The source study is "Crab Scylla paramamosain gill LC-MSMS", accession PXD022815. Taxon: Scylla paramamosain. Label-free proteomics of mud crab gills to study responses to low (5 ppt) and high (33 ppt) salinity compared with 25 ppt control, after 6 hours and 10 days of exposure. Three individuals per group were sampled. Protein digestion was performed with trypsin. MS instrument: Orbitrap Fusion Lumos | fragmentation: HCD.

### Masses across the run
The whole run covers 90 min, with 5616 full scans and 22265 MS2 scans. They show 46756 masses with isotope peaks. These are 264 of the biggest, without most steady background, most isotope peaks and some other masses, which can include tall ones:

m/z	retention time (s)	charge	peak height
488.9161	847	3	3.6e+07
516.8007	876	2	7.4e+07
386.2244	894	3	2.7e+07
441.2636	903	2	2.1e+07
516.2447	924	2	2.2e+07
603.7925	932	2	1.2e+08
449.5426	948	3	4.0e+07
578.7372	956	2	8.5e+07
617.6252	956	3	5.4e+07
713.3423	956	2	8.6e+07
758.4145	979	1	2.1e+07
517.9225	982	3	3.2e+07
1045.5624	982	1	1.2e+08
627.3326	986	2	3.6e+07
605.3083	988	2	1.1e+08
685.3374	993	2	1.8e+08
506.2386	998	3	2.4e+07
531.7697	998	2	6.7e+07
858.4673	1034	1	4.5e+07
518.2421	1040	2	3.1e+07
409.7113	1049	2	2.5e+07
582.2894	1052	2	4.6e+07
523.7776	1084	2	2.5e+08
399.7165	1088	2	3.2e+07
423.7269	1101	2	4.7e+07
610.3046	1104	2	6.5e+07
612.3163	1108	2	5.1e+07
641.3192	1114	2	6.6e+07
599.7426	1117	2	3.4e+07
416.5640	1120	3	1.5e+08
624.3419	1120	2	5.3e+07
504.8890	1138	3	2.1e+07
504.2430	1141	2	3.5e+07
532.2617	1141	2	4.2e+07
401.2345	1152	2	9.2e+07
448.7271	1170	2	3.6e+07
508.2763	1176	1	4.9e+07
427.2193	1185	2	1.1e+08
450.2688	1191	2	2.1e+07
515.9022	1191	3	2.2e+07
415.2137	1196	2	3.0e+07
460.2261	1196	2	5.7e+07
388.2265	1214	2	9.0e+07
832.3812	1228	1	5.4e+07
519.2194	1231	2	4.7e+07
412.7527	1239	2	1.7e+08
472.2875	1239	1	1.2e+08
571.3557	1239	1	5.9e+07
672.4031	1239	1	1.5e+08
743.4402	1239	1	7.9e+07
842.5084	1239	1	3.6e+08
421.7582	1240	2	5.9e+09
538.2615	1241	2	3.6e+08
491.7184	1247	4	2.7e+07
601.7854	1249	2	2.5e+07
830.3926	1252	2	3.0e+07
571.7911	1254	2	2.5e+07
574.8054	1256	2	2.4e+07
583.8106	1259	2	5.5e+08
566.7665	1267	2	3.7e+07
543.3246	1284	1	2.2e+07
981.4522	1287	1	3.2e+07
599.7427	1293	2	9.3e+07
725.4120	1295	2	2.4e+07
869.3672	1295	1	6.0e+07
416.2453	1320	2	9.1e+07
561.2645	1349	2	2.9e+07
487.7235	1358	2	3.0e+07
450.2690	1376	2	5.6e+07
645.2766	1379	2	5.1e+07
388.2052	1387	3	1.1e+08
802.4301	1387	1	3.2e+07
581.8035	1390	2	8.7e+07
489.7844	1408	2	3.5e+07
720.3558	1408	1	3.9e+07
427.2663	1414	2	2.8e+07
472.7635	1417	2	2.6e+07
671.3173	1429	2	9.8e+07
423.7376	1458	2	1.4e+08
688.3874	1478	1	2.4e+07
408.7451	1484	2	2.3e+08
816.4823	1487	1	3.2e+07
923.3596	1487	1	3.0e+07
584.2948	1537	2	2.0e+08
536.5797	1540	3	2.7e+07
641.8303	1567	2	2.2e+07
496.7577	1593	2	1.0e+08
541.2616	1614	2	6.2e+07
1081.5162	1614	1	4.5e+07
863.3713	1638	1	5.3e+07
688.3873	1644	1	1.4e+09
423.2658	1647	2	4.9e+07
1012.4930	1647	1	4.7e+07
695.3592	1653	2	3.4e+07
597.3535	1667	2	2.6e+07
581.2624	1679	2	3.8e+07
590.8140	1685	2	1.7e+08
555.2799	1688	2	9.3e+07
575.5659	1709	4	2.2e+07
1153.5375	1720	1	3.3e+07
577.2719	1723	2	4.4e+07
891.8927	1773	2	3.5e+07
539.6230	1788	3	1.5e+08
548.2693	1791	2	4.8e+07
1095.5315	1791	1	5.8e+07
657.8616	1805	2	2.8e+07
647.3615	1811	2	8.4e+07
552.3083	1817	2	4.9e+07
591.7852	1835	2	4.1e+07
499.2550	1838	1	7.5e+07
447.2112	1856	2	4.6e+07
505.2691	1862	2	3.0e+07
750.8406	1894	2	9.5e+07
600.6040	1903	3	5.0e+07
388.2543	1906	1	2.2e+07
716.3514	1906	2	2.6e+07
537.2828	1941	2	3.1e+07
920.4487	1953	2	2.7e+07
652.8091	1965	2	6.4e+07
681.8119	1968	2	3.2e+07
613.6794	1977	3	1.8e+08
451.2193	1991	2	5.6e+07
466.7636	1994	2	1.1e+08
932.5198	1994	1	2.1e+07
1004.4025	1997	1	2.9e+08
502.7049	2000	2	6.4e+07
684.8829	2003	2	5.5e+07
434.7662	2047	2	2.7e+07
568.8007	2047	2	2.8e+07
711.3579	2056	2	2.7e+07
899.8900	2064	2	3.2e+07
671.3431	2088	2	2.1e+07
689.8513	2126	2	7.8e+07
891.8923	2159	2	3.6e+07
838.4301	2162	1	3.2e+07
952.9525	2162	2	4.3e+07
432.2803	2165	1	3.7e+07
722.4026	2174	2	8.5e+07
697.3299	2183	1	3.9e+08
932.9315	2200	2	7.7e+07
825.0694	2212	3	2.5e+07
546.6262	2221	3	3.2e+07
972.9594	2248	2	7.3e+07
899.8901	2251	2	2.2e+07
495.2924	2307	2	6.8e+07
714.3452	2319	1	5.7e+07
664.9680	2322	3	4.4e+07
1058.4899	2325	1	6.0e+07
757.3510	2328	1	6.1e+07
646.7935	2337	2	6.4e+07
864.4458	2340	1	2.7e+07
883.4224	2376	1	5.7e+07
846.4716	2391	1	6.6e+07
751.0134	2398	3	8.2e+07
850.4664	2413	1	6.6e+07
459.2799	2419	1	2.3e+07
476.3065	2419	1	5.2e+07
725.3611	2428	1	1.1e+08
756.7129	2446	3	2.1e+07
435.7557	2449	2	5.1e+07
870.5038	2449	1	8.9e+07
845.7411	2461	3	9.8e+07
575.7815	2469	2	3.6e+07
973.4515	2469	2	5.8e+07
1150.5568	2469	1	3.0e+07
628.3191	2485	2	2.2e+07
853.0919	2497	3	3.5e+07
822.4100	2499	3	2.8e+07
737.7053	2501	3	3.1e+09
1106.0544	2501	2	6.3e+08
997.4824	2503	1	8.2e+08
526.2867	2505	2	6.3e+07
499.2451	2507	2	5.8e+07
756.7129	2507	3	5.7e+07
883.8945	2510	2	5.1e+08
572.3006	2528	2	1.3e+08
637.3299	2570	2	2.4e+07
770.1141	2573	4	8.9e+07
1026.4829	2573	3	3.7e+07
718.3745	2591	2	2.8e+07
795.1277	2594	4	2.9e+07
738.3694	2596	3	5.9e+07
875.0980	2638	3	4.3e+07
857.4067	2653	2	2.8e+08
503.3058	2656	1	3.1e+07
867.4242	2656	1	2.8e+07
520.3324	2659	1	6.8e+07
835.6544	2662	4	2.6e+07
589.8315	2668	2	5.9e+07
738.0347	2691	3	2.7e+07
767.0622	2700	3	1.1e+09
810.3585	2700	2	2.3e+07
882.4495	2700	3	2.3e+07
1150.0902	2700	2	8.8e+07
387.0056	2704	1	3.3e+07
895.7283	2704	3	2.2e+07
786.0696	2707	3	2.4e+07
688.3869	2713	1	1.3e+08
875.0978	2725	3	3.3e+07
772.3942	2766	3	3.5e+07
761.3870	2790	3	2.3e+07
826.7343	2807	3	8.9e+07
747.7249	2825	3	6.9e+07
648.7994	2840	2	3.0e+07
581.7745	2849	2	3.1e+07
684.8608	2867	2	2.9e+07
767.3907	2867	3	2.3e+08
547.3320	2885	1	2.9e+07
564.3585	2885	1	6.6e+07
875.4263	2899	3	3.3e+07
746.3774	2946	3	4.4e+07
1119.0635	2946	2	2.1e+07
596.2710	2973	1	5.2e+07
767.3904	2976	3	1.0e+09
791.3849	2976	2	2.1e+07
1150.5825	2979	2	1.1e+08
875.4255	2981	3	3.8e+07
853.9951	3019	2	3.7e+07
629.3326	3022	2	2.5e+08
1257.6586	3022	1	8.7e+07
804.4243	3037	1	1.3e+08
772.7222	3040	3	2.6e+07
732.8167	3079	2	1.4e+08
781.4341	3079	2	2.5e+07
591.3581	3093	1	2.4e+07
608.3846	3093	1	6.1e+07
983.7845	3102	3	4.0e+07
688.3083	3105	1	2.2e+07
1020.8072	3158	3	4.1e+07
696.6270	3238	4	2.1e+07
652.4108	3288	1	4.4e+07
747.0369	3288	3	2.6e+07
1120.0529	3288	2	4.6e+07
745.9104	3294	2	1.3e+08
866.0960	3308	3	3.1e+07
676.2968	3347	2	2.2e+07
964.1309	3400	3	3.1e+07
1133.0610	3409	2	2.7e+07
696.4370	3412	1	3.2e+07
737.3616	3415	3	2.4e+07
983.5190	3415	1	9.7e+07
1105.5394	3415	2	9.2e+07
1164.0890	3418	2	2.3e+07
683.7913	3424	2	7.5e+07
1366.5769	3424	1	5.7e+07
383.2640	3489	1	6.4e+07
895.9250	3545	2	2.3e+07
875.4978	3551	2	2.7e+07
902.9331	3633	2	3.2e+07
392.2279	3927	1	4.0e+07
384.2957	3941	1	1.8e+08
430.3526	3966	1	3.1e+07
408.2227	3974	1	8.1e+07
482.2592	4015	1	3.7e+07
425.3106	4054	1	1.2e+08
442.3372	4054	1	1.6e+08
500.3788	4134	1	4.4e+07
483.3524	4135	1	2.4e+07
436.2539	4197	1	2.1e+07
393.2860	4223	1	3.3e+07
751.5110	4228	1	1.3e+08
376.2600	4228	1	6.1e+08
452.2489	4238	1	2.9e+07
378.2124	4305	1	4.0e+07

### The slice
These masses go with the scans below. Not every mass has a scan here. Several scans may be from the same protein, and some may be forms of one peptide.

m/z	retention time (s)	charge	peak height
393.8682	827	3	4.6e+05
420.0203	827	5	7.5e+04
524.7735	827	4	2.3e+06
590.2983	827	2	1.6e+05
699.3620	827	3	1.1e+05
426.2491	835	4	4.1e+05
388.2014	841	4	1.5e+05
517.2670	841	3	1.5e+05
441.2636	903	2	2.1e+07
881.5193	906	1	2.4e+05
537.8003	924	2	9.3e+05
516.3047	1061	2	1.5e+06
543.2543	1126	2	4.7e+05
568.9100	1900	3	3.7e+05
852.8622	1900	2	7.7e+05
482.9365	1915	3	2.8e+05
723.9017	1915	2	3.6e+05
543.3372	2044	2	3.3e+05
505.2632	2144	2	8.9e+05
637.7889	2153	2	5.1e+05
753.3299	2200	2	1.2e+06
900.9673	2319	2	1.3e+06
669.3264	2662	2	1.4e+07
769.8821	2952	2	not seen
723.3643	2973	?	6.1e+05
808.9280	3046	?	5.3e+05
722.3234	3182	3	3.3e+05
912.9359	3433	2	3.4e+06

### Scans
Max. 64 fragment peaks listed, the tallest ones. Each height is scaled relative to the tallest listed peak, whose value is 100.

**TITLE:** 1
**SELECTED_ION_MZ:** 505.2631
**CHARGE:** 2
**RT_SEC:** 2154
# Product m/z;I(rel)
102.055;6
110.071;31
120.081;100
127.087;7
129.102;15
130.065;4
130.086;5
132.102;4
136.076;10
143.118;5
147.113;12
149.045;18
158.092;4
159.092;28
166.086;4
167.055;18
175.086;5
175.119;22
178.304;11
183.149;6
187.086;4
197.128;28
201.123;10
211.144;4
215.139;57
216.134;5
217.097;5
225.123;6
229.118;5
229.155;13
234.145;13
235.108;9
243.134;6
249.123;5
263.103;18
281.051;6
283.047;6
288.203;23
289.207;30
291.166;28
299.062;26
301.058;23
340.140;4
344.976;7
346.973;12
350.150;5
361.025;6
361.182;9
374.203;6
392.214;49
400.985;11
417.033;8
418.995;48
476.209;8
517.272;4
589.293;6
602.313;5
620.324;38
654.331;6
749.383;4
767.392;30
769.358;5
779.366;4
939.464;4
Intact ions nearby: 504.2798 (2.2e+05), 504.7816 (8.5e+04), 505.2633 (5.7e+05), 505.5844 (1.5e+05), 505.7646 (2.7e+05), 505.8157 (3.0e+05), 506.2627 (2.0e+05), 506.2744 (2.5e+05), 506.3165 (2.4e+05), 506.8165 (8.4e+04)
Fragment assignments: [(147.113, "y1 +K"), (234.145, "y2 +S"), (291.166, "y3 +G"), (392.214, "y4 +T"), (620.324, "y6 +DI"), (767.392, "y7 +F"), (243.134, "b2 +EL"), (129.102, "y1-H2O"), (130.086, "y1-NH3"), (216.134, "y2-H2O"), (374.203, "y4-H2O"), (602.313, "y6-H2O"), (749.383, "y7-H2O"), (225.123, "b2-H2O"), (102.055, "a1"), (215.139, "a2"), (120.081, "imm F")]
Best match: ELFDITGSK
Estimated confidence: secure, 99%
Protein: protein-glutamine gamma-glutamyltransferase (O3P69_015979, A0AAW0T978)

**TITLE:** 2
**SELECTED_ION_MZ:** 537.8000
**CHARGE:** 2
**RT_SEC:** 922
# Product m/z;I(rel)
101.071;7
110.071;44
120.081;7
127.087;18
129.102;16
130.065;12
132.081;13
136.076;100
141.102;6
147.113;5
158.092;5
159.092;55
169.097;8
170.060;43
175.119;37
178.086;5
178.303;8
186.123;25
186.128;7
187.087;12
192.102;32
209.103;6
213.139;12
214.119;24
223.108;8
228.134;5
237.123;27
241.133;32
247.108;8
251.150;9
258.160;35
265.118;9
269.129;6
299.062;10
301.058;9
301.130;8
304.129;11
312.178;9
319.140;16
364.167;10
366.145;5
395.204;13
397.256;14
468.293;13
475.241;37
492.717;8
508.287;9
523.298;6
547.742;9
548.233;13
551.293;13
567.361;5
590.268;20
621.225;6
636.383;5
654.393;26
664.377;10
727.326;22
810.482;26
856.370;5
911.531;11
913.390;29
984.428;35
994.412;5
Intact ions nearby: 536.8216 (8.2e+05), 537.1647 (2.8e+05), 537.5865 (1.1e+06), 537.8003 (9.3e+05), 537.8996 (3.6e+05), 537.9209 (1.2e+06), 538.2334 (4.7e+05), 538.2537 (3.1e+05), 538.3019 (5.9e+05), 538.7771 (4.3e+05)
Fragment assignments: [(147.113, "y1 +K"), (397.256, "y3 +HI"), (468.293, "y4 +A"), (567.361, "y5 +V"), (654.393, "y6 +S"), (810.482, "y8 +GV"), (911.531, "y9 +T"), (265.118, "b2 +YT"), (129.102, "y1-H2O"), (636.383, "y6-H2O"), (247.108, "b2-H2O"), (304.129, "b3-H2O"), (237.123, "a2"), (395.204, "internal SVAH"), (110.071, "imm H"), (136.076, "imm Y")]
Best match: YTGVSVAHIK
Estimated confidence: secure, 99%
Protein: protein-glutamine gamma-glutamyltransferase (O3P69_015979, A0AAW0T978)

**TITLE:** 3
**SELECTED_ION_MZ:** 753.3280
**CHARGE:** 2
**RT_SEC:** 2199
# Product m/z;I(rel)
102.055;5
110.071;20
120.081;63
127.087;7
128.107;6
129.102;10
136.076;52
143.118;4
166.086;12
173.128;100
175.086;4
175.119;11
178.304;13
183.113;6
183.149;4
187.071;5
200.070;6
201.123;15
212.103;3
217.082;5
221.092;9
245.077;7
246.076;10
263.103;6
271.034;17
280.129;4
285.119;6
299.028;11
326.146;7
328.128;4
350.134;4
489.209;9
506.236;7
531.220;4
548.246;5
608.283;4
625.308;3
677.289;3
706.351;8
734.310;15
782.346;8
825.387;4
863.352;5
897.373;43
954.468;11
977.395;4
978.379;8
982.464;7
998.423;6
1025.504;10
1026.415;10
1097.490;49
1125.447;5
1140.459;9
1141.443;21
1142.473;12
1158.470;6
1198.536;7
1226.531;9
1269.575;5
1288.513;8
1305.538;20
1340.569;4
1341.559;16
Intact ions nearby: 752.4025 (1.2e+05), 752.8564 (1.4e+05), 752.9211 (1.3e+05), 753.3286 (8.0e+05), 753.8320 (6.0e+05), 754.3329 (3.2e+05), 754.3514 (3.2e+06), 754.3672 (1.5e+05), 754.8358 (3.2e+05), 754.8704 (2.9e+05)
Fragment assignments: [(166.086, "y1 +F"), (280.129, "y2 +N"), (1142.473, "y9"), (1305.538, "y10 +Y"), (201.123, "b2 +SI"), (706.351, "b6"), (982.464, "b8 +FE"), (1097.490, "b9 +D"), (1226.531, "b10 +E"), (1340.569, "b11 +N"), (263.103, "y2-NH3"), (1125.447, "y9-NH3"), (1288.513, "y10-NH3"), (183.113, "b2-H2O"), (173.128, "a2"), (954.468, "a8"), (1198.536, "a10"), (187.071, "internal GE"), (217.082, "internal ED-CO"), (221.092, "internal YG"), (245.077, "internal ED"), (350.134, "internal YGE"), (506.236, "internal YGER"), (548.246, "internal RFED"), (102.055, "imm E"), (120.081, "imm F"), (136.076, "imm Y")]
Best match: SIYGERFEDENF
Estimated confidence: secure, 99%
Protein: Peptidyl-prolyl cis-trans isomerase (O3P69_019749, A0AAW0SYE8)

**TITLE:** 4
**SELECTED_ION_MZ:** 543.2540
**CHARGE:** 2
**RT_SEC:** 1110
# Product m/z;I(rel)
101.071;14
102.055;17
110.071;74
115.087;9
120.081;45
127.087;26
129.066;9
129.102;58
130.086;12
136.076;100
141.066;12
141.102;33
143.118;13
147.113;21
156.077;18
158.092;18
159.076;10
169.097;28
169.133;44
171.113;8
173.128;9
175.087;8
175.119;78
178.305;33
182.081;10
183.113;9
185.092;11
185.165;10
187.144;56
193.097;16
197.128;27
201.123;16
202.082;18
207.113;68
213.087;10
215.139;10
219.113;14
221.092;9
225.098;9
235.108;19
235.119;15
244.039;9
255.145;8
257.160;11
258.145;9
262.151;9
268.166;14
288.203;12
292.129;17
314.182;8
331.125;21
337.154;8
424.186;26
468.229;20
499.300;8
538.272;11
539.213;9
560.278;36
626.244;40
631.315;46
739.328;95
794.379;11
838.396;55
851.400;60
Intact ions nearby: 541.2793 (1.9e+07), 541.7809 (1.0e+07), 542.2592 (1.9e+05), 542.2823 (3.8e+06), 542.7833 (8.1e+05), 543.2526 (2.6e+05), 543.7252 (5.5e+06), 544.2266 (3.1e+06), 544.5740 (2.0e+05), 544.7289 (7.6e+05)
Fragment assignments: [(175.119, "y1 +R"), (262.151, "y2 +S"), (560.278, "y6"), (631.315, "y7 +A"), (794.379, "y8 +Y"), (851.400, "y9 +G"), (235.108, "b2 +SF"), (292.129, "b3 +G"), (158.092, "y1-NH3"), (207.113, "a2"), (120.081, "imm F"), (136.076, "imm Y")]
Best match: SFGYAGGPSSR
Estimated confidence: secure, 99%
Protein: Cuticle protein 6 (O3P69_007025, A0AAW0V197)

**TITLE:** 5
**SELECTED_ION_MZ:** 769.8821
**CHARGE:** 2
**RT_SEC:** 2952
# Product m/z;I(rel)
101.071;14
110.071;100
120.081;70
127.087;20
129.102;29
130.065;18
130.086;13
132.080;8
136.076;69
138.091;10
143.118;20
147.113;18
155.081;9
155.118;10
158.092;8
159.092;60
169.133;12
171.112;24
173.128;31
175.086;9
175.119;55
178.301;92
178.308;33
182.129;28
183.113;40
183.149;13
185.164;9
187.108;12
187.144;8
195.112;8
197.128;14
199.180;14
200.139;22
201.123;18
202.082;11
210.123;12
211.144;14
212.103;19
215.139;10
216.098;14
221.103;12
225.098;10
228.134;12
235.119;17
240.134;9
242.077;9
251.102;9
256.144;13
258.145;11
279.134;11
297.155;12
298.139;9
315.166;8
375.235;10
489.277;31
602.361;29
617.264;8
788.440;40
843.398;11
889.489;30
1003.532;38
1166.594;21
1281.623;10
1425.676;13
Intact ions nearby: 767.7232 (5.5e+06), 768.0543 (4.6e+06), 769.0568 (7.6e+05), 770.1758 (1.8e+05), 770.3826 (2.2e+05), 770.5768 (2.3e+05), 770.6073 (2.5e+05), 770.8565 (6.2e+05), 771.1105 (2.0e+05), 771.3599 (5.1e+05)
Fragment assignments: [(175.119, "y1 +R"), (375.235, "y3 +SL"), (489.277, "y4 +N"), (602.361, "y5 +I"), (788.440, "y6 +W"), (889.489, "y7 +T"), (1003.532, "y8 +N"), (1166.594, "y9 +Y"), (1281.623, "y10 +D"), (1425.676, "y12 +GS"), (171.112, "b2 +LG"), (258.145, "b3 +S"), (158.092, "y1-NH3"), (240.134, "b3-H2O"), (143.118, "a2"), (297.155, "internal INS-H2O"), (315.166, "internal INS"), (136.076, "imm Y"), (159.092, "imm W")]
Best match: LGSDYNTWINSLR
Estimated confidence: secure, 99%
Protein: protein-glutamine gamma-glutamyltransferase (O3P69_015979, A0AAW0T978)

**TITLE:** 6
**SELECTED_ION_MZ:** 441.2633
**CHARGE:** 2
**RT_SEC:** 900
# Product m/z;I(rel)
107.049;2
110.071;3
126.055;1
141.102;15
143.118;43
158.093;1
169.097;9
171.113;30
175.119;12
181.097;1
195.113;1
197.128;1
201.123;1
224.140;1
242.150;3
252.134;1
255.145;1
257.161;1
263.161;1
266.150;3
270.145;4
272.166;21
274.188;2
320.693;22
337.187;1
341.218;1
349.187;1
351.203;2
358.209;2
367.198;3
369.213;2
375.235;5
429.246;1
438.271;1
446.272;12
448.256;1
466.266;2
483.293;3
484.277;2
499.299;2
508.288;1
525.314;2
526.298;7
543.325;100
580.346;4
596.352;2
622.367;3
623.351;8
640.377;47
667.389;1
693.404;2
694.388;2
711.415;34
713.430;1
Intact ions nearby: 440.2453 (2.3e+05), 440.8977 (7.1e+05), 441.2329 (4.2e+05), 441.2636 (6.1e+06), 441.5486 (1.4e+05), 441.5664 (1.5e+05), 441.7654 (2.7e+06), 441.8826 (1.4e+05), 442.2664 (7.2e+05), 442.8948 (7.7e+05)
Fragment assignments: [(175.119, "y1 +R"), (274.188, "y2 +V"), (375.235, "y3 +T"), (446.272, "y4 +A"), (543.325, "y5 +P"), (272.166, "y5^2"), (640.377, "y6 +P"), (320.693, "y6^2"), (711.415, "y7 +A"), (171.113, "b2 +AV"), (242.150, "b3 +A"), (158.093, "y1-NH3"), (257.161, "y2-NH3"), (358.209, "y3-NH3"), (429.246, "y4-NH3"), (525.314, "y5-H2O"), (526.298, "y5-NH3"), (263.161, "y5-H2O^2"), (622.367, "y6-H2O"), (623.351, "y6-NH3"), (693.404, "y7-H2O"), (694.388, "y7-NH3"), (224.140, "b3-H2O"), (143.118, "a2"), (141.102, "internal AP-CO"), (169.097, "internal AP"), (195.113, "internal PP"), (201.123, "internal TV"), (252.134, "internal PAT-H2O"), (266.150, "internal APP"), (270.145, "internal PAT"), (337.187, "internal APPA"), (367.198, "internal PPAT"), (369.213, "internal PATV"), (466.266, "internal PPATV")]
Best match: AVAPPATVR
Estimated confidence: secure, 99%
Protein: Cuticle protein 6 (O3P69_007025, A0AAW0V197)

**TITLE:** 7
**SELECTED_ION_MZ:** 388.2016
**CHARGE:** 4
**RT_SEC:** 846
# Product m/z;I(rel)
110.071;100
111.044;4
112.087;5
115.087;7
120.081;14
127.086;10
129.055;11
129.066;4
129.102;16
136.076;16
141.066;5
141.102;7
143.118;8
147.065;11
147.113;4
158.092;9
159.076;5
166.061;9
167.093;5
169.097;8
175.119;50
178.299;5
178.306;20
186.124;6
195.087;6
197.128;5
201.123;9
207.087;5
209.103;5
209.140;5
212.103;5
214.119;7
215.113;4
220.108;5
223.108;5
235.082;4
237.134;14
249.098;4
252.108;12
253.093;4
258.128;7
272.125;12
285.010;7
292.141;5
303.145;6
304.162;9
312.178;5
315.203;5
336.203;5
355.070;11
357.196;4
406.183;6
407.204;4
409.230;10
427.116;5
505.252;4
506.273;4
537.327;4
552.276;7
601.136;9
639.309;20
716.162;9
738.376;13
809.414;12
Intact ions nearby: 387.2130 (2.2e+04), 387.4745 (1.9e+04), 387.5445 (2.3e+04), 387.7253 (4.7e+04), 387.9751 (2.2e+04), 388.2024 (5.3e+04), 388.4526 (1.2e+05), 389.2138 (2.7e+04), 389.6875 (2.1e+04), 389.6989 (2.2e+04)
Fragment assignments: [(552.276, "y4"), (639.309, "y5 +S"), (738.376, "y6 +V"), (809.414, "y7 +A"), (336.203, "b3 +VVH"), (292.141, "internal PGH"), (406.183, "internal HNPG"), (407.204, "internal SYR"), (506.273, "internal VSYR"), (110.071, "imm H"), (112.087, "imm R-NH3"), (136.076, "imm Y")]
Best match: VVHNPGHAVSYRVD
Estimated confidence: probable, 90%
Protein: Cuticle protein 6 (O3P69_007025, A0AAW0V197)

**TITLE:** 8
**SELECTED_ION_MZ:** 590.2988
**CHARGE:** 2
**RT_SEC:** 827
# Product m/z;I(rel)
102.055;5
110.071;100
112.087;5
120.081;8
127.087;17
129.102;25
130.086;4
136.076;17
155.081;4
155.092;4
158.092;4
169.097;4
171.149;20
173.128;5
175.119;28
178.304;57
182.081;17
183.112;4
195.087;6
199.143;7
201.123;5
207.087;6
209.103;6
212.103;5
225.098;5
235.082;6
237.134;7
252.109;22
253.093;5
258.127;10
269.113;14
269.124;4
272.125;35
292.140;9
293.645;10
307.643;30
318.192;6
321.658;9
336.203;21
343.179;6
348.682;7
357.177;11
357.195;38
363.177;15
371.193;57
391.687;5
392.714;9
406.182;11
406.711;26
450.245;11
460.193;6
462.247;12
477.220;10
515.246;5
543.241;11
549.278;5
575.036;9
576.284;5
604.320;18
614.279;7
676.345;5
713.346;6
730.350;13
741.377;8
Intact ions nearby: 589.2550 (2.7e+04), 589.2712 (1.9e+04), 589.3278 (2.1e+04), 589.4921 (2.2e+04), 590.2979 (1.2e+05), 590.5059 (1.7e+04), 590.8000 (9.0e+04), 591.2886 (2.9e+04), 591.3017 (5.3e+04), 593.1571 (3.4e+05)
Relative to scan 7, the neutral mass is about 370.19 Da lighter. Shared peaks include that scan's b3. Shifted by that mass: scan 7's y4 to 182.081 (y1 here), y5 to 269.113 (y2 here).
Fragment assignments: [(182.081, "y1 +Y"), (269.113, "y2 +S"), (730.350, "y7"), (199.143, "b2 +VV"), (336.203, "b3 +H"), (450.245, "b4 +N"), (604.320, "b6 +PG"), (741.377, "b7 +H"), (371.193, "b7^2"), (406.711, "b8^2 +A"), (318.192, "b3-H2O"), (171.149, "a2"), (269.124, "internal NPG"), (292.140, "internal PGH"), (363.177, "internal PGHA"), (406.182, "internal HNPG"), (462.247, "internal PGHAV"), (549.278, "internal PGHAVS"), (110.071, "imm H"), (136.076, "imm Y")]
Best match: VVHNPGHAVSY
Estimated confidence: secure, 99%
Protein: Cuticle protein 6 (O3P69_007025, A0AAW0V197)

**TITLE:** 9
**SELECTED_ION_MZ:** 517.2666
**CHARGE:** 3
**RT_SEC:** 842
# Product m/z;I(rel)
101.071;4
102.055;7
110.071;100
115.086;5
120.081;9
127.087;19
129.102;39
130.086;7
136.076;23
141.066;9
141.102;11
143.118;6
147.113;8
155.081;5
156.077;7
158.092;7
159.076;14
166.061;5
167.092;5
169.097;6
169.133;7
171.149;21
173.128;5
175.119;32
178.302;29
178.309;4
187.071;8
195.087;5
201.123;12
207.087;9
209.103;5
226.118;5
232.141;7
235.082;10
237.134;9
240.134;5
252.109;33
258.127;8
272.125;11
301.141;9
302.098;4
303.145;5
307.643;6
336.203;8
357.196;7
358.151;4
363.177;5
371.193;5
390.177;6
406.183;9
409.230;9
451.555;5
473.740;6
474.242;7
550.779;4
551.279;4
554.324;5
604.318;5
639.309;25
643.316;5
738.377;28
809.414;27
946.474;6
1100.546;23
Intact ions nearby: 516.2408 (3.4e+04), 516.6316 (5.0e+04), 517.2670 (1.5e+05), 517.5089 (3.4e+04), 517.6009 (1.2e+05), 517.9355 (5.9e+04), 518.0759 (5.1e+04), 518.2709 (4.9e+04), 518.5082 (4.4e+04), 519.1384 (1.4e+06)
Same neutral mass as scan 7, in a different charge state and at about the same time. Shared peaks include scan 7's b3, y5, y6 and y7.
Fragment assignments: [(639.309, "y5"), (738.377, "y6 +V"), (809.414, "y7 +A"), (946.474, "y8 +H"), (473.740, "y8^2"), (1100.546, "y10 +PG"), (550.779, "y10^2"), (336.203, "b3 +VVH"), (604.318, "b6 +NPG"), (371.193, "b7^2 +H"), (171.149, "a2"), (363.177, "internal PGHA"), (406.183, "internal HNPG"), (110.071, "imm H"), (136.076, "imm Y"), (474.242, "y8^2 isotope"), (551.279, "y10^2 isotope")]
Best match: VVHNPGHAVSYRVD
Estimated confidence: probable, 90%
Protein: Cuticle protein 6 (O3P69_007025, A0AAW0V197)

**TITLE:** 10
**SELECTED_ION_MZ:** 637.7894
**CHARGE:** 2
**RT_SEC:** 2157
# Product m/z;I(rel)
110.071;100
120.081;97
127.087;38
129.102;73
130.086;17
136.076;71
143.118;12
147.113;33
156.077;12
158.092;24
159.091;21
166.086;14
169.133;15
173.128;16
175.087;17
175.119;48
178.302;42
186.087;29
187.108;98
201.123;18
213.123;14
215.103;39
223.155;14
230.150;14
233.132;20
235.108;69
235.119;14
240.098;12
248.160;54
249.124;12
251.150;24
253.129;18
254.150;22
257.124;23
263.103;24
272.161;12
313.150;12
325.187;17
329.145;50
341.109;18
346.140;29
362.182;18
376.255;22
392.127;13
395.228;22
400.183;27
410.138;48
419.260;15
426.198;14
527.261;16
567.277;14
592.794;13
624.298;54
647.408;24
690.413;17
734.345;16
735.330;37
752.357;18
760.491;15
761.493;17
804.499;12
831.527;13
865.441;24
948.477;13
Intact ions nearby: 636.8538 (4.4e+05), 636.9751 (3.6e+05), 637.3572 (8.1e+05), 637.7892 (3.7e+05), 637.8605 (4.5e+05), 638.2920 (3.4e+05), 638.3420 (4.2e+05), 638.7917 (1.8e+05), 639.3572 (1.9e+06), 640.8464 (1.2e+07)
Fragment assignments: [(147.113, "y1 +K"), (248.160, "y2 +T"), (395.228, "y3 +F"), (567.277, "y5 +GD"), (624.298, "y6 +G"), (752.357, "y7 +Q"), (865.441, "y8 +I"), (263.103, "b2 +DF"), (410.138, "b3 +M(+15.99)"), (129.102, "y1-H2O"), (130.086, "y1-NH3"), (230.150, "y2-H2O"), (734.345, "y7-H2O"), (735.330, "y7-NH3"), (948.477, "y9-CH4SO"), (346.140, "b3-CH4SO"), (392.127, "b3-H2O"), (235.108, "a2"), (120.081, "imm F")]
Best match: DFM(+15.99)IQGGDFTK
Estimated confidence: secure, 99%
Protein: Peptidyl-prolyl cis-trans isomerase (O3P69_019749, A0AAW0SYE8)

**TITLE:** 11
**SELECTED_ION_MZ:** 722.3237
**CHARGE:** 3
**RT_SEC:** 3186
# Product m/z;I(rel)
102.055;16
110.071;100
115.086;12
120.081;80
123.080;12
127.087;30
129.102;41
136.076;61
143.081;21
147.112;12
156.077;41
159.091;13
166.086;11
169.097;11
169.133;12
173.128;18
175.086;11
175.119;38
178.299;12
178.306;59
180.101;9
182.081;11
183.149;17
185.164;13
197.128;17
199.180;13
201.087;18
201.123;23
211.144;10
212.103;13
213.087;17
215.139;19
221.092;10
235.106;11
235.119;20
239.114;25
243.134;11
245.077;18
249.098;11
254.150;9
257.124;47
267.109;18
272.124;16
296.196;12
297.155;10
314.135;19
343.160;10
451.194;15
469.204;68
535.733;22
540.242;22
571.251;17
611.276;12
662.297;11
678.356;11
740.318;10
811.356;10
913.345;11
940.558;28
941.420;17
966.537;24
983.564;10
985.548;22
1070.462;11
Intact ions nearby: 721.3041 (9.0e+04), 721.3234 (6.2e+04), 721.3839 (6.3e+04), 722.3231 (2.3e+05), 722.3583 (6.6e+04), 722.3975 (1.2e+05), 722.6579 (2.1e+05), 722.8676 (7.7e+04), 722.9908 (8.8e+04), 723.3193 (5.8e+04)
Fragment assignments: [(156.077, "y1 +H"), (257.124, "y2 +T"), (469.204, "y4 +PD"), (235.106, "y4^2"), (540.242, "y5 +A"), (611.276, "y6 +A"), (740.318, "y7 +E"), (811.356, "y8 +A"), (143.081, "b2 +AA"), (941.420, "b8"), (1070.462, "b9 +E"), (535.733, "b9^2"), (571.251, "b10^2 +A"), (239.114, "y2-H2O"), (451.194, "y4-H2O"), (662.297, "b6-NH3"), (115.086, "a2"), (169.097, "internal AP"), (201.087, "internal EA"), (213.087, "internal PD"), (245.077, "internal DE"), (272.124, "internal EAA"), (314.135, "internal PDT"), (343.160, "internal EAAA"), (102.055, "imm E"), (110.071, "imm H"), (120.081, "imm F")]
Best match: AAFK(+43.01)M(+15.99)AFDEAAAAAEAAPDTH
Estimated confidence: favoured, 70%
Lower-ranked matches: (+43.01)-AAFKM(+15.99)AFDEAAAAAEAAPDTH (outside chance, 15%); another sequence or form (outside chance, 15%)
These differ only in where the modification sits.
Protein: a variant or close relative of Cuticle protein 6 (O3P69_007025, A0AAW0V197)

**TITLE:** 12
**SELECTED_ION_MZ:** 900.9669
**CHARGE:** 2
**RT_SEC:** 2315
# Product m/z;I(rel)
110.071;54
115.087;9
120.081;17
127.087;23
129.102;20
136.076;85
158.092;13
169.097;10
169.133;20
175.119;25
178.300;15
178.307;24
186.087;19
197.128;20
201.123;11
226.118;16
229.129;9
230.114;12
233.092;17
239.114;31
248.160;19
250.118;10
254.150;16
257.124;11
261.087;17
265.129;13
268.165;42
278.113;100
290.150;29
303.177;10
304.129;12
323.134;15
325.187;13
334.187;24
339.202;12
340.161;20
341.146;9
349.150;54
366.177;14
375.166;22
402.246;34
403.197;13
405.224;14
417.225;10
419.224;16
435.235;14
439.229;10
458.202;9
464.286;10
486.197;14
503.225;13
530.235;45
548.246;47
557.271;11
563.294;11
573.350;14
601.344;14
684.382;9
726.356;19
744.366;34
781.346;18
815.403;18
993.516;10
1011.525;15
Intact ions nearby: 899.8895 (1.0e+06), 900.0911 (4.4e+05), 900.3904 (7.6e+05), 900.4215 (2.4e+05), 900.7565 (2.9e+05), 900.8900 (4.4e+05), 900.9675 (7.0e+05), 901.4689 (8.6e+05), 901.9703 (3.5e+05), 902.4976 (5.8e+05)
Fragment assignments: [(548.246, "y4"), (744.366, "y6 +PV"), (815.403, "y7 +A"), (1011.525, "y9 +PV"), (278.113, "b2 +YN"), (349.150, "b3 +A"), (530.235, "y4-H2O"), (726.356, "y6-H2O"), (993.516, "y9-H2O"), (261.087, "b2-NH3"), (503.225, "b5-H2O"), (250.118, "a2"), (257.124, "internal NAA"), (268.165, "internal VAP"), (334.187, "internal PVH"), (339.202, "internal APVA"), (405.224, "internal APVH"), (435.235, "internal PVHT"), (464.286, "internal PVAPV"), (563.294, "internal PVHTQ"), (601.344, "internal PVAPVH"), (110.071, "imm H"), (136.076, "imm Y")]
Best match: YNAATVVAPVAPVHTQY
Estimated confidence: probable, 90%
Protein: Cuticle protein 6 (O3P69_007025, A0AAW0V197)

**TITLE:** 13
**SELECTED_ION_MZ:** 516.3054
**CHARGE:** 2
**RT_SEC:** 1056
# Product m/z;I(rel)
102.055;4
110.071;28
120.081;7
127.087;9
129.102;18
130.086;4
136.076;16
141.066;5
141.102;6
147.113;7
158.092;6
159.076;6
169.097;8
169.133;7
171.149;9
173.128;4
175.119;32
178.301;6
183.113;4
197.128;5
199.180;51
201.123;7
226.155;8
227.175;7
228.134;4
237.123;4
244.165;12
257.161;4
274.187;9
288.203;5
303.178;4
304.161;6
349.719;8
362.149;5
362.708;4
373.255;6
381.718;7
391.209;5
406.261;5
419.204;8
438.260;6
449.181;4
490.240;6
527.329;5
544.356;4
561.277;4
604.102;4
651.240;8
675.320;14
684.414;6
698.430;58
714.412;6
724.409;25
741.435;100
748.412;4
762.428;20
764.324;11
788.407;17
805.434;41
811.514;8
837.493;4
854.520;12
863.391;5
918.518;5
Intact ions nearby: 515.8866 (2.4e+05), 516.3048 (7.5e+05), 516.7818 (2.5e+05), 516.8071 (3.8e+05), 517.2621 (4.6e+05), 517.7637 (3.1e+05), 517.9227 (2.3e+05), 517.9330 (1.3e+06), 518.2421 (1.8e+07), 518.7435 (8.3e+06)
Fragment assignments: [(175.119, "y1 +R"), (274.187, "y2 +V"), (373.255, "y3 +V"), (544.356, "y4 +K(+43.01)"), (748.412, "y6 +GM(+15.99)"), (805.434, "y7 +G"), (918.518, "y8 +I"), (227.175, "b2 +II"), (158.092, "y1-NH3"), (257.161, "y2-NH3"), (527.329, "y4-NH3"), (684.414, "y6-CH4SO"), (741.435, "y7-CH4SO"), (788.407, "y7-NH3"), (854.520, "y8-CH4SO"), (199.180, "a2"), (228.134, "internal IGG")]
Best match: IIGGM(+15.99)K(+43.01)VVR
Estimated confidence: probable, 90%
Protein: Peptidyl-prolyl cis-trans isomerase (O3P69_019749, A0AAW0SYE8)

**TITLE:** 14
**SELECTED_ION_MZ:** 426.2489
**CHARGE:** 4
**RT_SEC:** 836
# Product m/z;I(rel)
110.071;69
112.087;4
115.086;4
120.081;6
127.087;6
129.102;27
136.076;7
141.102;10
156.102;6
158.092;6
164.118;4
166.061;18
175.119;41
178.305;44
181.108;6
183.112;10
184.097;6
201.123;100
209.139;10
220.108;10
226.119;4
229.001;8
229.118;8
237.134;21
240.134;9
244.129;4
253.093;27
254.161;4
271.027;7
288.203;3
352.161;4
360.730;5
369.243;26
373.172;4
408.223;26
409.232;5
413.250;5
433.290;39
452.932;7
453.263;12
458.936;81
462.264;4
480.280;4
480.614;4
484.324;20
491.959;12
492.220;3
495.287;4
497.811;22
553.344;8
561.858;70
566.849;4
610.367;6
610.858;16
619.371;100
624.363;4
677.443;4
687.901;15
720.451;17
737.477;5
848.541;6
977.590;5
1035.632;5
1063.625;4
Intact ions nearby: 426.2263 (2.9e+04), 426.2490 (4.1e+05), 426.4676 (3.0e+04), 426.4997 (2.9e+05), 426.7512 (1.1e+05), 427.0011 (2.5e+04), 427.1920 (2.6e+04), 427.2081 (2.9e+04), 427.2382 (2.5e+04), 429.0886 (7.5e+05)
Fragment assignments: [(175.119, "y1 +R"), (288.203, "y2 +L"), (484.324, "y4 +PV"), (737.477, "y6 +PR"), (369.243, "y6^2"), (433.290, "y7^2 +K"), (497.811, "y8^2 +E"), (561.858, "y9^2 +K"), (619.371, "y10^2 +D"), (413.250, "y10^3"), (687.901, "y11^2 +H"), (458.936, "y11^3"), (491.959, "y12^3 +V"), (229.118, "b2 +DL"), (158.092, "y1-NH3"), (720.451, "y6-NH3"), (360.730, "y6-NH3^2"), (848.541, "y7-NH3"), (977.590, "y8-NH3"), (553.344, "y9-NH3^2"), (610.367, "y10-H2O^2"), (610.858, "y10-NH3^2"), (201.123, "a2"), (209.139, "internal VH-CO"), (237.134, "internal VH"), (244.129, "internal DK"), (253.093, "internal HD"), (254.161, "internal PR"), (352.161, "internal VHD"), (373.172, "internal DKE"), (110.071, "imm H"), (112.087, "imm R-NH3")]
Best match: DLVHDKEKPRPVLR
Estimated confidence: secure, 99%
Protein: protein-glutamine gamma-glutamyltransferase (O3P69_015979, A0AAW0T978)

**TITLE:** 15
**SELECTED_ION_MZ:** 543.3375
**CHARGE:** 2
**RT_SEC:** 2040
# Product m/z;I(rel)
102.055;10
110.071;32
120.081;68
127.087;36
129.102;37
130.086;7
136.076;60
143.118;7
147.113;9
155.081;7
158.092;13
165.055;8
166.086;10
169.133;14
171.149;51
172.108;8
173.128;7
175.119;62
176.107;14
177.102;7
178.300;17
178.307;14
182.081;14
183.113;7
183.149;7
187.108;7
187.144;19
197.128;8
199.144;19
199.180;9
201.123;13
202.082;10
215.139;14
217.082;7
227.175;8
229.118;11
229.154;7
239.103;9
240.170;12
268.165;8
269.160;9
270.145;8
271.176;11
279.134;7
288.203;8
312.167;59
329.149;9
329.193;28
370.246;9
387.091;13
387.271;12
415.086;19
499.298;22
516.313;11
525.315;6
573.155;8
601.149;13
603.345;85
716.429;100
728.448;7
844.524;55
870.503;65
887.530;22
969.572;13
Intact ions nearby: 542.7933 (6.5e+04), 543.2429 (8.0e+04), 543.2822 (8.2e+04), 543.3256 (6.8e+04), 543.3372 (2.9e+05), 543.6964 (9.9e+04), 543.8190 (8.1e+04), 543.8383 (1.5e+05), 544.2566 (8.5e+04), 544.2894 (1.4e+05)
Fragment assignments: none
Best match: no confident match

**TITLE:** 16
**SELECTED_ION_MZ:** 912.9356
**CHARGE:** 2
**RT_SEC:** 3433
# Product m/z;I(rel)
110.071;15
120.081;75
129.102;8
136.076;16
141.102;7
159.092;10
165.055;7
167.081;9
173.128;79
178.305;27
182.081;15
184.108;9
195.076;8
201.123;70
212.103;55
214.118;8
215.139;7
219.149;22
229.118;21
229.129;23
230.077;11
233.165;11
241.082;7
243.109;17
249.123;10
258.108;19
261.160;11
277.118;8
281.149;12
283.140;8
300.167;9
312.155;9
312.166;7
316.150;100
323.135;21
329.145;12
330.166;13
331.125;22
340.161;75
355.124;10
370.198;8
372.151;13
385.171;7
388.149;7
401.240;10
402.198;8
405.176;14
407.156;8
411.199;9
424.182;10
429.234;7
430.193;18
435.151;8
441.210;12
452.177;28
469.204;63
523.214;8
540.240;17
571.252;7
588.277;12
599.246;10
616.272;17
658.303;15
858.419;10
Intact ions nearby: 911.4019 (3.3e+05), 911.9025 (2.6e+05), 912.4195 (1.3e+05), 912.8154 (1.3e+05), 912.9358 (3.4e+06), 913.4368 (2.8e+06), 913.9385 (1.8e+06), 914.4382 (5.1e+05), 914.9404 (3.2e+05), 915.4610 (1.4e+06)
Fragment assignments: [(182.081, "y1 +Y"), (281.149, "y2 +V"), (201.123, "b2 +SI"), (316.150, "b3 +D"), (429.234, "b4 +I"), (858.419, "b8"), (173.128, "a2"), (401.240, "a4"), (283.140, "internal APN"), (312.155, "internal DIT-H2O"), (329.145, "internal DNV"), (330.166, "internal DIT"), (331.125, "internal TDN"), (340.161, "internal PNQ"), (372.151, "internal NQE"), (405.176, "internal QEF"), (411.199, "internal APNQ"), (430.193, "internal TDNV"), (469.204, "internal PNQE"), (616.272, "internal PNQEF"), (120.081, "imm F"), (136.076, "imm Y")]
Best match: SIDITDNVAPNQEFVY
Estimated confidence: uncertain, 60%
Lower-ranked matches: another sequence or form (uncertain, 40%)
Protein: protein-glutamine gamma-glutamyltransferase (O3P69_015979, A0AAW0T978), if the peptide is right

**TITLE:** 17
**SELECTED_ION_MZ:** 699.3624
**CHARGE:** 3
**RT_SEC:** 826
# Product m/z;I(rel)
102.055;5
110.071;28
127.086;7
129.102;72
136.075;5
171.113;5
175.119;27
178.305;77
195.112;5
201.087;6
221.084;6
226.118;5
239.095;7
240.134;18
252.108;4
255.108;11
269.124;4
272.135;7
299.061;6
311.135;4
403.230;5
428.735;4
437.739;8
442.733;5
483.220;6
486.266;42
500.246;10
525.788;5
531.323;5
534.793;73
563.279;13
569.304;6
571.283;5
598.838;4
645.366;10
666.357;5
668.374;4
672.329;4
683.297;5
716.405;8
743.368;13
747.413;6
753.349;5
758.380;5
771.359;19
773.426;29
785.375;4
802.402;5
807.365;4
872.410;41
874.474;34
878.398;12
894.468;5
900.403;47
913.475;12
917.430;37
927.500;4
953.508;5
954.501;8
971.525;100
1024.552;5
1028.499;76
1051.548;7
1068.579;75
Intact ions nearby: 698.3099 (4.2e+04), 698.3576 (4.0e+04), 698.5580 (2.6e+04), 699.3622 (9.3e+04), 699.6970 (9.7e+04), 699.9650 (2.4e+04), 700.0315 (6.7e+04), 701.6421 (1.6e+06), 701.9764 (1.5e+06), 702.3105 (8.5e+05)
Fragment assignments: [(175.119, "y1 +R"), (403.230, "y3 +VE"), (531.323, "y4 +K"), (645.366, "y5 +N"), (716.405, "y6 +A"), (773.426, "y7 +G"), (874.474, "y8 +T"), (437.739, "y8^2"), (971.525, "y9 +P"), (486.266, "y9^2"), (1068.579, "y10 +P"), (534.793, "y10^2"), (598.838, "y11^2 +K"), (272.135, "b2 +DR"), (500.246, "b4 +VE"), (571.283, "b5 +A"), (771.359, "b7 +EA"), (900.403, "b8 +E"), (1028.499, "b9 +K"), (563.279, "b10^2 +P"), (428.735, "y8-H2O^2"), (953.508, "y9-H2O"), (954.501, "y9-NH3"), (1051.548, "y10-NH3"), (525.788, "y10-H2O^2"), (255.108, "b2-NH3"), (483.220, "b4-NH3"), (683.297, "b6-NH3"), (753.349, "b7-H2O"), (743.368, "a7"), (872.410, "a8"), (195.112, "internal PP"), (201.087, "internal EA"), (569.304, "internal PTGANK"), (102.055, "imm E")]
Best match: DRVEAEAEKPPTGANKVER
Estimated confidence: secure, 99%
Protein: protein-glutamine gamma-glutamyltransferase (O3P69_015979, A0AAW0T978)

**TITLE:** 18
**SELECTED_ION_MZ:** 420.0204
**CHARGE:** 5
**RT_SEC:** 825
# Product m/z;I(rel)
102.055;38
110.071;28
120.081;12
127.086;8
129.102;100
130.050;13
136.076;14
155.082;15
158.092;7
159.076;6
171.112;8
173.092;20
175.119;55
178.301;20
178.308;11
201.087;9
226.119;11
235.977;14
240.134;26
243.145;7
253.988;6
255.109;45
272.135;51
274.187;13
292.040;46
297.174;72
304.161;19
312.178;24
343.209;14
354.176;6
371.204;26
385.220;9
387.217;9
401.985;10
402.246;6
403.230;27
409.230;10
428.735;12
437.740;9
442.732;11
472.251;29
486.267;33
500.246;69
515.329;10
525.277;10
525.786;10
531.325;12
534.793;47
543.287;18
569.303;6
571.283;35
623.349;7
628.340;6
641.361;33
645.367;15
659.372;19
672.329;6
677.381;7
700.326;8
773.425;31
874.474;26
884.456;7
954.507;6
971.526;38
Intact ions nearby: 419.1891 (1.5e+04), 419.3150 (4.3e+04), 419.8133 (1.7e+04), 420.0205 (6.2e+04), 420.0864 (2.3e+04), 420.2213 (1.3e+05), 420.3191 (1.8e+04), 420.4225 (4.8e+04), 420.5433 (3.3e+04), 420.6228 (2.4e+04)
The same neutral mass as scan 17, at another charge and at about the same time. Shared peaks include that scan's y4, y5, y7, y8, y8^2, y9, y9^2 and y10^2.
Fragment assignments: [(175.119, "y1 +R"), (304.161, "y2 +E"), (403.230, "y3 +V"), (531.325, "y4 +K"), (645.367, "y5 +N"), (773.425, "y7 +GA"), (387.217, "y7^2"), (874.474, "y8 +T"), (437.740, "y8^2"), (971.526, "y9 +P"), (486.267, "y9^2"), (534.793, "y10^2 +P"), (272.135, "b2 +DR"), (371.204, "b3 +V"), (500.246, "b4 +E"), (571.283, "b5 +A"), (700.326, "b6 +E"), (158.092, "y1-NH3"), (385.220, "y3-H2O"), (628.340, "y5-NH3"), (428.735, "y8-H2O^2"), (954.507, "y9-NH3"), (525.786, "y10-H2O^2"), (255.109, "b2-NH3"), (354.176, "b3-NH3"), (343.209, "a3"), (472.251, "a4"), (543.287, "a5"), (672.329, "a6"), (159.076, "internal TG"), (173.092, "internal EA-CO"), (201.087, "internal EA"), (243.145, "internal NK"), (569.303, "internal PTGANK"), (102.055, "imm E")]
Best match: DRVEAEAEKPPTGANKVER
Estimated confidence: secure, 99%
Protein: protein-glutamine gamma-glutamyltransferase (O3P69_015979, A0AAW0T978)

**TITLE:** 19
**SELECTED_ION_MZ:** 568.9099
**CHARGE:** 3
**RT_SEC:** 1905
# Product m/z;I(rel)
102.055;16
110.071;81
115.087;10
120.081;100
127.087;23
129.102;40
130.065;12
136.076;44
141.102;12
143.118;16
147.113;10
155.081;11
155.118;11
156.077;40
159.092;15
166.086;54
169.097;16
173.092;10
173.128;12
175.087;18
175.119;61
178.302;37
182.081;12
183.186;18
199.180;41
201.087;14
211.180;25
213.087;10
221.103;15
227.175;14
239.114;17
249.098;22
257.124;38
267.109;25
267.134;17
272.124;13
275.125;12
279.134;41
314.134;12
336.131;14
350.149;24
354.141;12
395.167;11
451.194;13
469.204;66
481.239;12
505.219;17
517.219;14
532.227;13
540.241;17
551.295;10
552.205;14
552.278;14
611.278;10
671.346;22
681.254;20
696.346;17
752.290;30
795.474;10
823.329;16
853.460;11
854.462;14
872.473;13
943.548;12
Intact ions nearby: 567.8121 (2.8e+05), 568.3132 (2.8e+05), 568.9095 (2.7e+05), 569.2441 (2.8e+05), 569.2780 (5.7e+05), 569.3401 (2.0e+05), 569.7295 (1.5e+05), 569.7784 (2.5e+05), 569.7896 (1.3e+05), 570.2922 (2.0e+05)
Fragment assignments: [(156.077, "y1 +H"), (257.124, "y2 +T"), (469.204, "y4 +PD"), (540.241, "y5 +A"), (611.278, "y6 +A"), (681.254, "b6"), (752.290, "b7 +A"), (823.329, "b8 +A"), (239.114, "y2-H2O"), (354.141, "y3-H2O"), (451.194, "y4-H2O"), (155.081, "b2-CH4SO"), (272.124, "internal EAA"), (314.134, "internal PDT"), (102.055, "imm E"), (110.071, "imm H"), (120.081, "imm F")]
Best match: M(+15.99)AFDEAAAAAEAAPDTH
Estimated confidence: secure, 99%
Protein: a variant or close relative of Cuticle protein 6 (O3P69_007025, A0AAW0V197)

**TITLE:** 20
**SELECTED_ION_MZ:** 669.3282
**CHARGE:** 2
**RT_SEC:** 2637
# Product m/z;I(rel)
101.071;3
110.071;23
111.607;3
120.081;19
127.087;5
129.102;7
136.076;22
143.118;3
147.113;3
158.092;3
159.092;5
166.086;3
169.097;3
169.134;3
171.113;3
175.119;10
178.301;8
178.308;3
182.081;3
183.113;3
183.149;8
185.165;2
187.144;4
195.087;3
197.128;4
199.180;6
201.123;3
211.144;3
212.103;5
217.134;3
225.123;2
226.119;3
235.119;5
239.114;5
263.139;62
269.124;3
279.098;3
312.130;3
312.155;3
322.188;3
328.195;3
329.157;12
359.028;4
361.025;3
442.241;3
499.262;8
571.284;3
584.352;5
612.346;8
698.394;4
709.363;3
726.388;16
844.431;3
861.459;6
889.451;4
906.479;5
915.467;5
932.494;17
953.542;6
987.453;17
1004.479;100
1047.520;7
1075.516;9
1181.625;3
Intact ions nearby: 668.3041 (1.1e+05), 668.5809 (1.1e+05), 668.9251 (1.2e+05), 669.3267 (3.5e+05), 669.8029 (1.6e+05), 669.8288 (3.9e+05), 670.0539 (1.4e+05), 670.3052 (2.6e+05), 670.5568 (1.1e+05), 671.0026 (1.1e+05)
Fragment assignments: [(166.086, "y1 +F"), (263.139, "y2 +P"), (329.157, "b3 +RGD"), (442.241, "b4 +I"), (499.262, "b5 +G"), (612.346, "b6 +L"), (726.388, "b7 +N"), (889.451, "b8 +Y"), (1004.479, "b9 +D"), (1075.516, "b10 +A"), (312.130, "b3-NH3"), (709.363, "b7-NH3"), (987.453, "b9-NH3"), (584.352, "a6"), (698.394, "a7"), (861.459, "a8"), (1047.520, "a10"), (143.118, "internal IG-CO"), (169.097, "internal AP"), (171.113, "internal IG"), (279.098, "internal YD"), (120.081, "imm F"), (136.076, "imm Y")]
Best match: RGDIGLNYDAPF
Estimated confidence: secure, 99%
Protein: protein-glutamine gamma-glutamyltransferase (O3P69_015979, A0AAW0T978)

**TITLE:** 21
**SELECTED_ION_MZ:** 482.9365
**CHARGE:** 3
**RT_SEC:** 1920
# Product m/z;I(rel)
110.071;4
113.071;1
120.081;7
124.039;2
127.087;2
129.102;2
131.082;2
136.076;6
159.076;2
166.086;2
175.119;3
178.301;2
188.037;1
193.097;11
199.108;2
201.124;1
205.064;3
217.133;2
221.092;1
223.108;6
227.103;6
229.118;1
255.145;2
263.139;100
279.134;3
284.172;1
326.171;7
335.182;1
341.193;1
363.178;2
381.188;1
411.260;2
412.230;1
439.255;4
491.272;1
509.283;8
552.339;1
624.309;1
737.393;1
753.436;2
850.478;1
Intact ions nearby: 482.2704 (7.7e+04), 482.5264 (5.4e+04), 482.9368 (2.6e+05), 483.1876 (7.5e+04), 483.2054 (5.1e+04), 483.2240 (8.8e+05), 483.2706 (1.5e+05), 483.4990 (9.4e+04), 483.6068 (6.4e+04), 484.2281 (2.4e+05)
Fragment assignments: [(284.172, "y2 +HK"), (341.193, "y3 +G"), (412.230, "y4 +A"), (509.283, "y5 +P"), (255.145, "y5^2"), (624.309, "y6 +D"), (737.393, "y7 +L"), (850.478, "y8 +I"), (159.076, "b2 +GT"), (129.102, "y1-H2O"), (131.082, "a2"), (110.071, "imm H")]
Best match: GTPEVIILDPAGHK
Estimated confidence: probable, 90%
Protein: Calponin-homology (CH) domain-containing protein (O3P69_012876, A0AAW0TUK1)

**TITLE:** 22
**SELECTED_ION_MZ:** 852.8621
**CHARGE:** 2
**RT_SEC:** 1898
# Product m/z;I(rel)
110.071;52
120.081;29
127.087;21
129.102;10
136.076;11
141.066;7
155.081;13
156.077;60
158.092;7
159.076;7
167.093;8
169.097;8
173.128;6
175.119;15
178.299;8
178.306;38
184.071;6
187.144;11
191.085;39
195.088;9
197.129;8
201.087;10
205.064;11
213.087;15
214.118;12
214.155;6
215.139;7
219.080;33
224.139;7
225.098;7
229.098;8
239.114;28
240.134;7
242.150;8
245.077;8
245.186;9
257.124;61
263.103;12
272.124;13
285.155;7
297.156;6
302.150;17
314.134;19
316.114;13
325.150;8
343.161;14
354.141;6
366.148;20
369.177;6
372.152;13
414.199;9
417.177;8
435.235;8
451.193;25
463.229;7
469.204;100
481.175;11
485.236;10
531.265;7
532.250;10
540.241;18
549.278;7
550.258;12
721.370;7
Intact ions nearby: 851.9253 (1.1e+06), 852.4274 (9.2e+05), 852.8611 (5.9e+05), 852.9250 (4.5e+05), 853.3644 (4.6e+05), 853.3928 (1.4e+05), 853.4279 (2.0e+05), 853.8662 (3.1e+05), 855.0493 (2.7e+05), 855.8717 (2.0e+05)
Same neutral mass as scan 19, at another charge and at about the same time. Shared peaks include that scan's y1, y2, y4 and y5.
Fragment assignments: [(156.077, "y1 +H"), (257.124, "y2 +T"), (372.152, "y3 +D"), (469.204, "y4 +P"), (540.241, "y5 +A"), (219.080, "b2 +M(+15.99)A"), (366.148, "b3 +F"), (481.175, "b4 +D"), (239.114, "y2-H2O"), (354.141, "y3-H2O"), (451.193, "y4-H2O"), (155.081, "b2-CH4SO"), (302.150, "b3-CH4SO"), (417.177, "b4-CH4SO"), (191.085, "a2"), (169.097, "internal AP"), (201.087, "internal EA"), (213.087, "internal PD"), (214.118, "internal AAA"), (240.134, "internal AAP"), (245.077, "internal DE"), (263.103, "internal FD"), (272.124, "internal EAA"), (285.155, "internal AAAA"), (314.134, "internal PDT"), (316.114, "internal DEA"), (343.161, "internal EAAA"), (369.177, "internal EAAP"), (110.071, "imm H"), (120.081, "imm F")]
Best match: M(+15.99)AFDEAAAAAEAAPDTH
Estimated confidence: secure, 99%
Protein: a variant or close relative of Cuticle protein 6 (O3P69_007025, A0AAW0V197)

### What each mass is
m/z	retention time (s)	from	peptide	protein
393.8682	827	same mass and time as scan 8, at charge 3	VVHNPGHAVSY	Cuticle protein 6 (A0AAW0V197)
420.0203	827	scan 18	DRVEAEAEKPPTGANKVER	protein-glutamine gamma-glutamyltransferase (A0AAW0T978)
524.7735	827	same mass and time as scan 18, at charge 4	DRVEAEAEKPPTGANKVER	protein-glutamine gamma-glutamyltransferase (A0AAW0T978)
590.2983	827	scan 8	VVHNPGHAVSY	Cuticle protein 6 (A0AAW0V197)
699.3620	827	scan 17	DRVEAEAEKPPTGANKVER	protein-glutamine gamma-glutamyltransferase (A0AAW0T978)
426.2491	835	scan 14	DLVHDKEKPRPVLR	protein-glutamine gamma-glutamyltransferase (A0AAW0T978)
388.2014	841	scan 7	VVHNPGHAVSYRVD	Cuticle protein 6 (A0AAW0V197)
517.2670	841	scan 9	VVHNPGHAVSYRVD	Cuticle protein 6 (A0AAW0V197)
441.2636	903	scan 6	AVAPPATVR	Cuticle protein 6 (A0AAW0V197)
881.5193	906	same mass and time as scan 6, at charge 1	AVAPPATVR	Cuticle protein 6 (A0AAW0V197)
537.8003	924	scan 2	YTGVSVAHIK	protein-glutamine gamma-glutamyltransferase (A0AAW0T978)
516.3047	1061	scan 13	IIGGM(+15.99)K(+43.01)VVR	Peptidyl-prolyl cis-trans isomerase (A0AAW0SYE8)
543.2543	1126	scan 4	SFGYAGGPSSR	Cuticle protein 6 (A0AAW0V197)
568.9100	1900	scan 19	M(+15.99)AFDEAAAAAEAAPDTH	a variant or close relative of Cuticle protein 6 (A0AAW0V197)
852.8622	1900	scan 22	M(+15.99)AFDEAAAAAEAAPDTH	a variant or close relative of Cuticle protein 6 (A0AAW0V197)
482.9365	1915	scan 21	GTPEVIILDPAGHK	Calponin-homology (CH) domain-containing protein (A0AAW0TUK1)
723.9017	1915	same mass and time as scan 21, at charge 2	GTPEVIILDPAGHK	Calponin-homology (CH) domain-containing protein (A0AAW0TUK1)
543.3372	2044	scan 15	unassigned	-
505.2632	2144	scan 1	ELFDITGSK	protein-glutamine gamma-glutamyltransferase (A0AAW0T978)
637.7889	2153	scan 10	DFM(+15.99)IQGGDFTK	Peptidyl-prolyl cis-trans isomerase (A0AAW0SYE8)
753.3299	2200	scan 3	SIYGERFEDENF	Peptidyl-prolyl cis-trans isomerase (A0AAW0SYE8)
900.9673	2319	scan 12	YNAATVVAPVAPVHTQY	Cuticle protein 6 (A0AAW0V197)
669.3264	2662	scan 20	RGDIGLNYDAPF	protein-glutamine gamma-glutamyltransferase (A0AAW0T978)
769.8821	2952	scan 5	LGSDYNTWINSLR	protein-glutamine gamma-glutamyltransferase (A0AAW0T978)
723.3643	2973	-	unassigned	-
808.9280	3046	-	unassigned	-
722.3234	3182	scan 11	AAFK(+43.01)M(+15.99)AFDEAAAAAEAAPDTH (site uncertain)	a variant or close relative of Cuticle protein 6 (A0AAW0V197)
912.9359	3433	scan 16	SIDITDNVAPNQEFVY (uncertain)	protein-glutamine gamma-glutamyltransferase (A0AAW0T978), if the peptide is right

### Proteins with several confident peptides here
- Scans 1, 2, 5, 14, 17, 18 and 20: 6 peptides of protein-glutamine gamma-glutamyltransferase (O3P69_015979, A0AAW0T978). These scans cover residues 6-18, 29-47, 65-78, 431-442, 581-590 and 735-743 of its 751 residues. Scan 16 may belong here too.
- Scans 3, 10 and 13: 3 peptides of Peptidyl-prolyl cis-trans isomerase (O3P69_019749, A0AAW0SYE8). These scans cover residues 86-96, 104-115 and 159-167 of its 209 residues.
- Scans 4, 6, 7, 8, 9, 11, 12, 19 and 22: 7 peptides of Cuticle protein 6 (O3P69_007025, A0AAW0V197) or of its close relatives.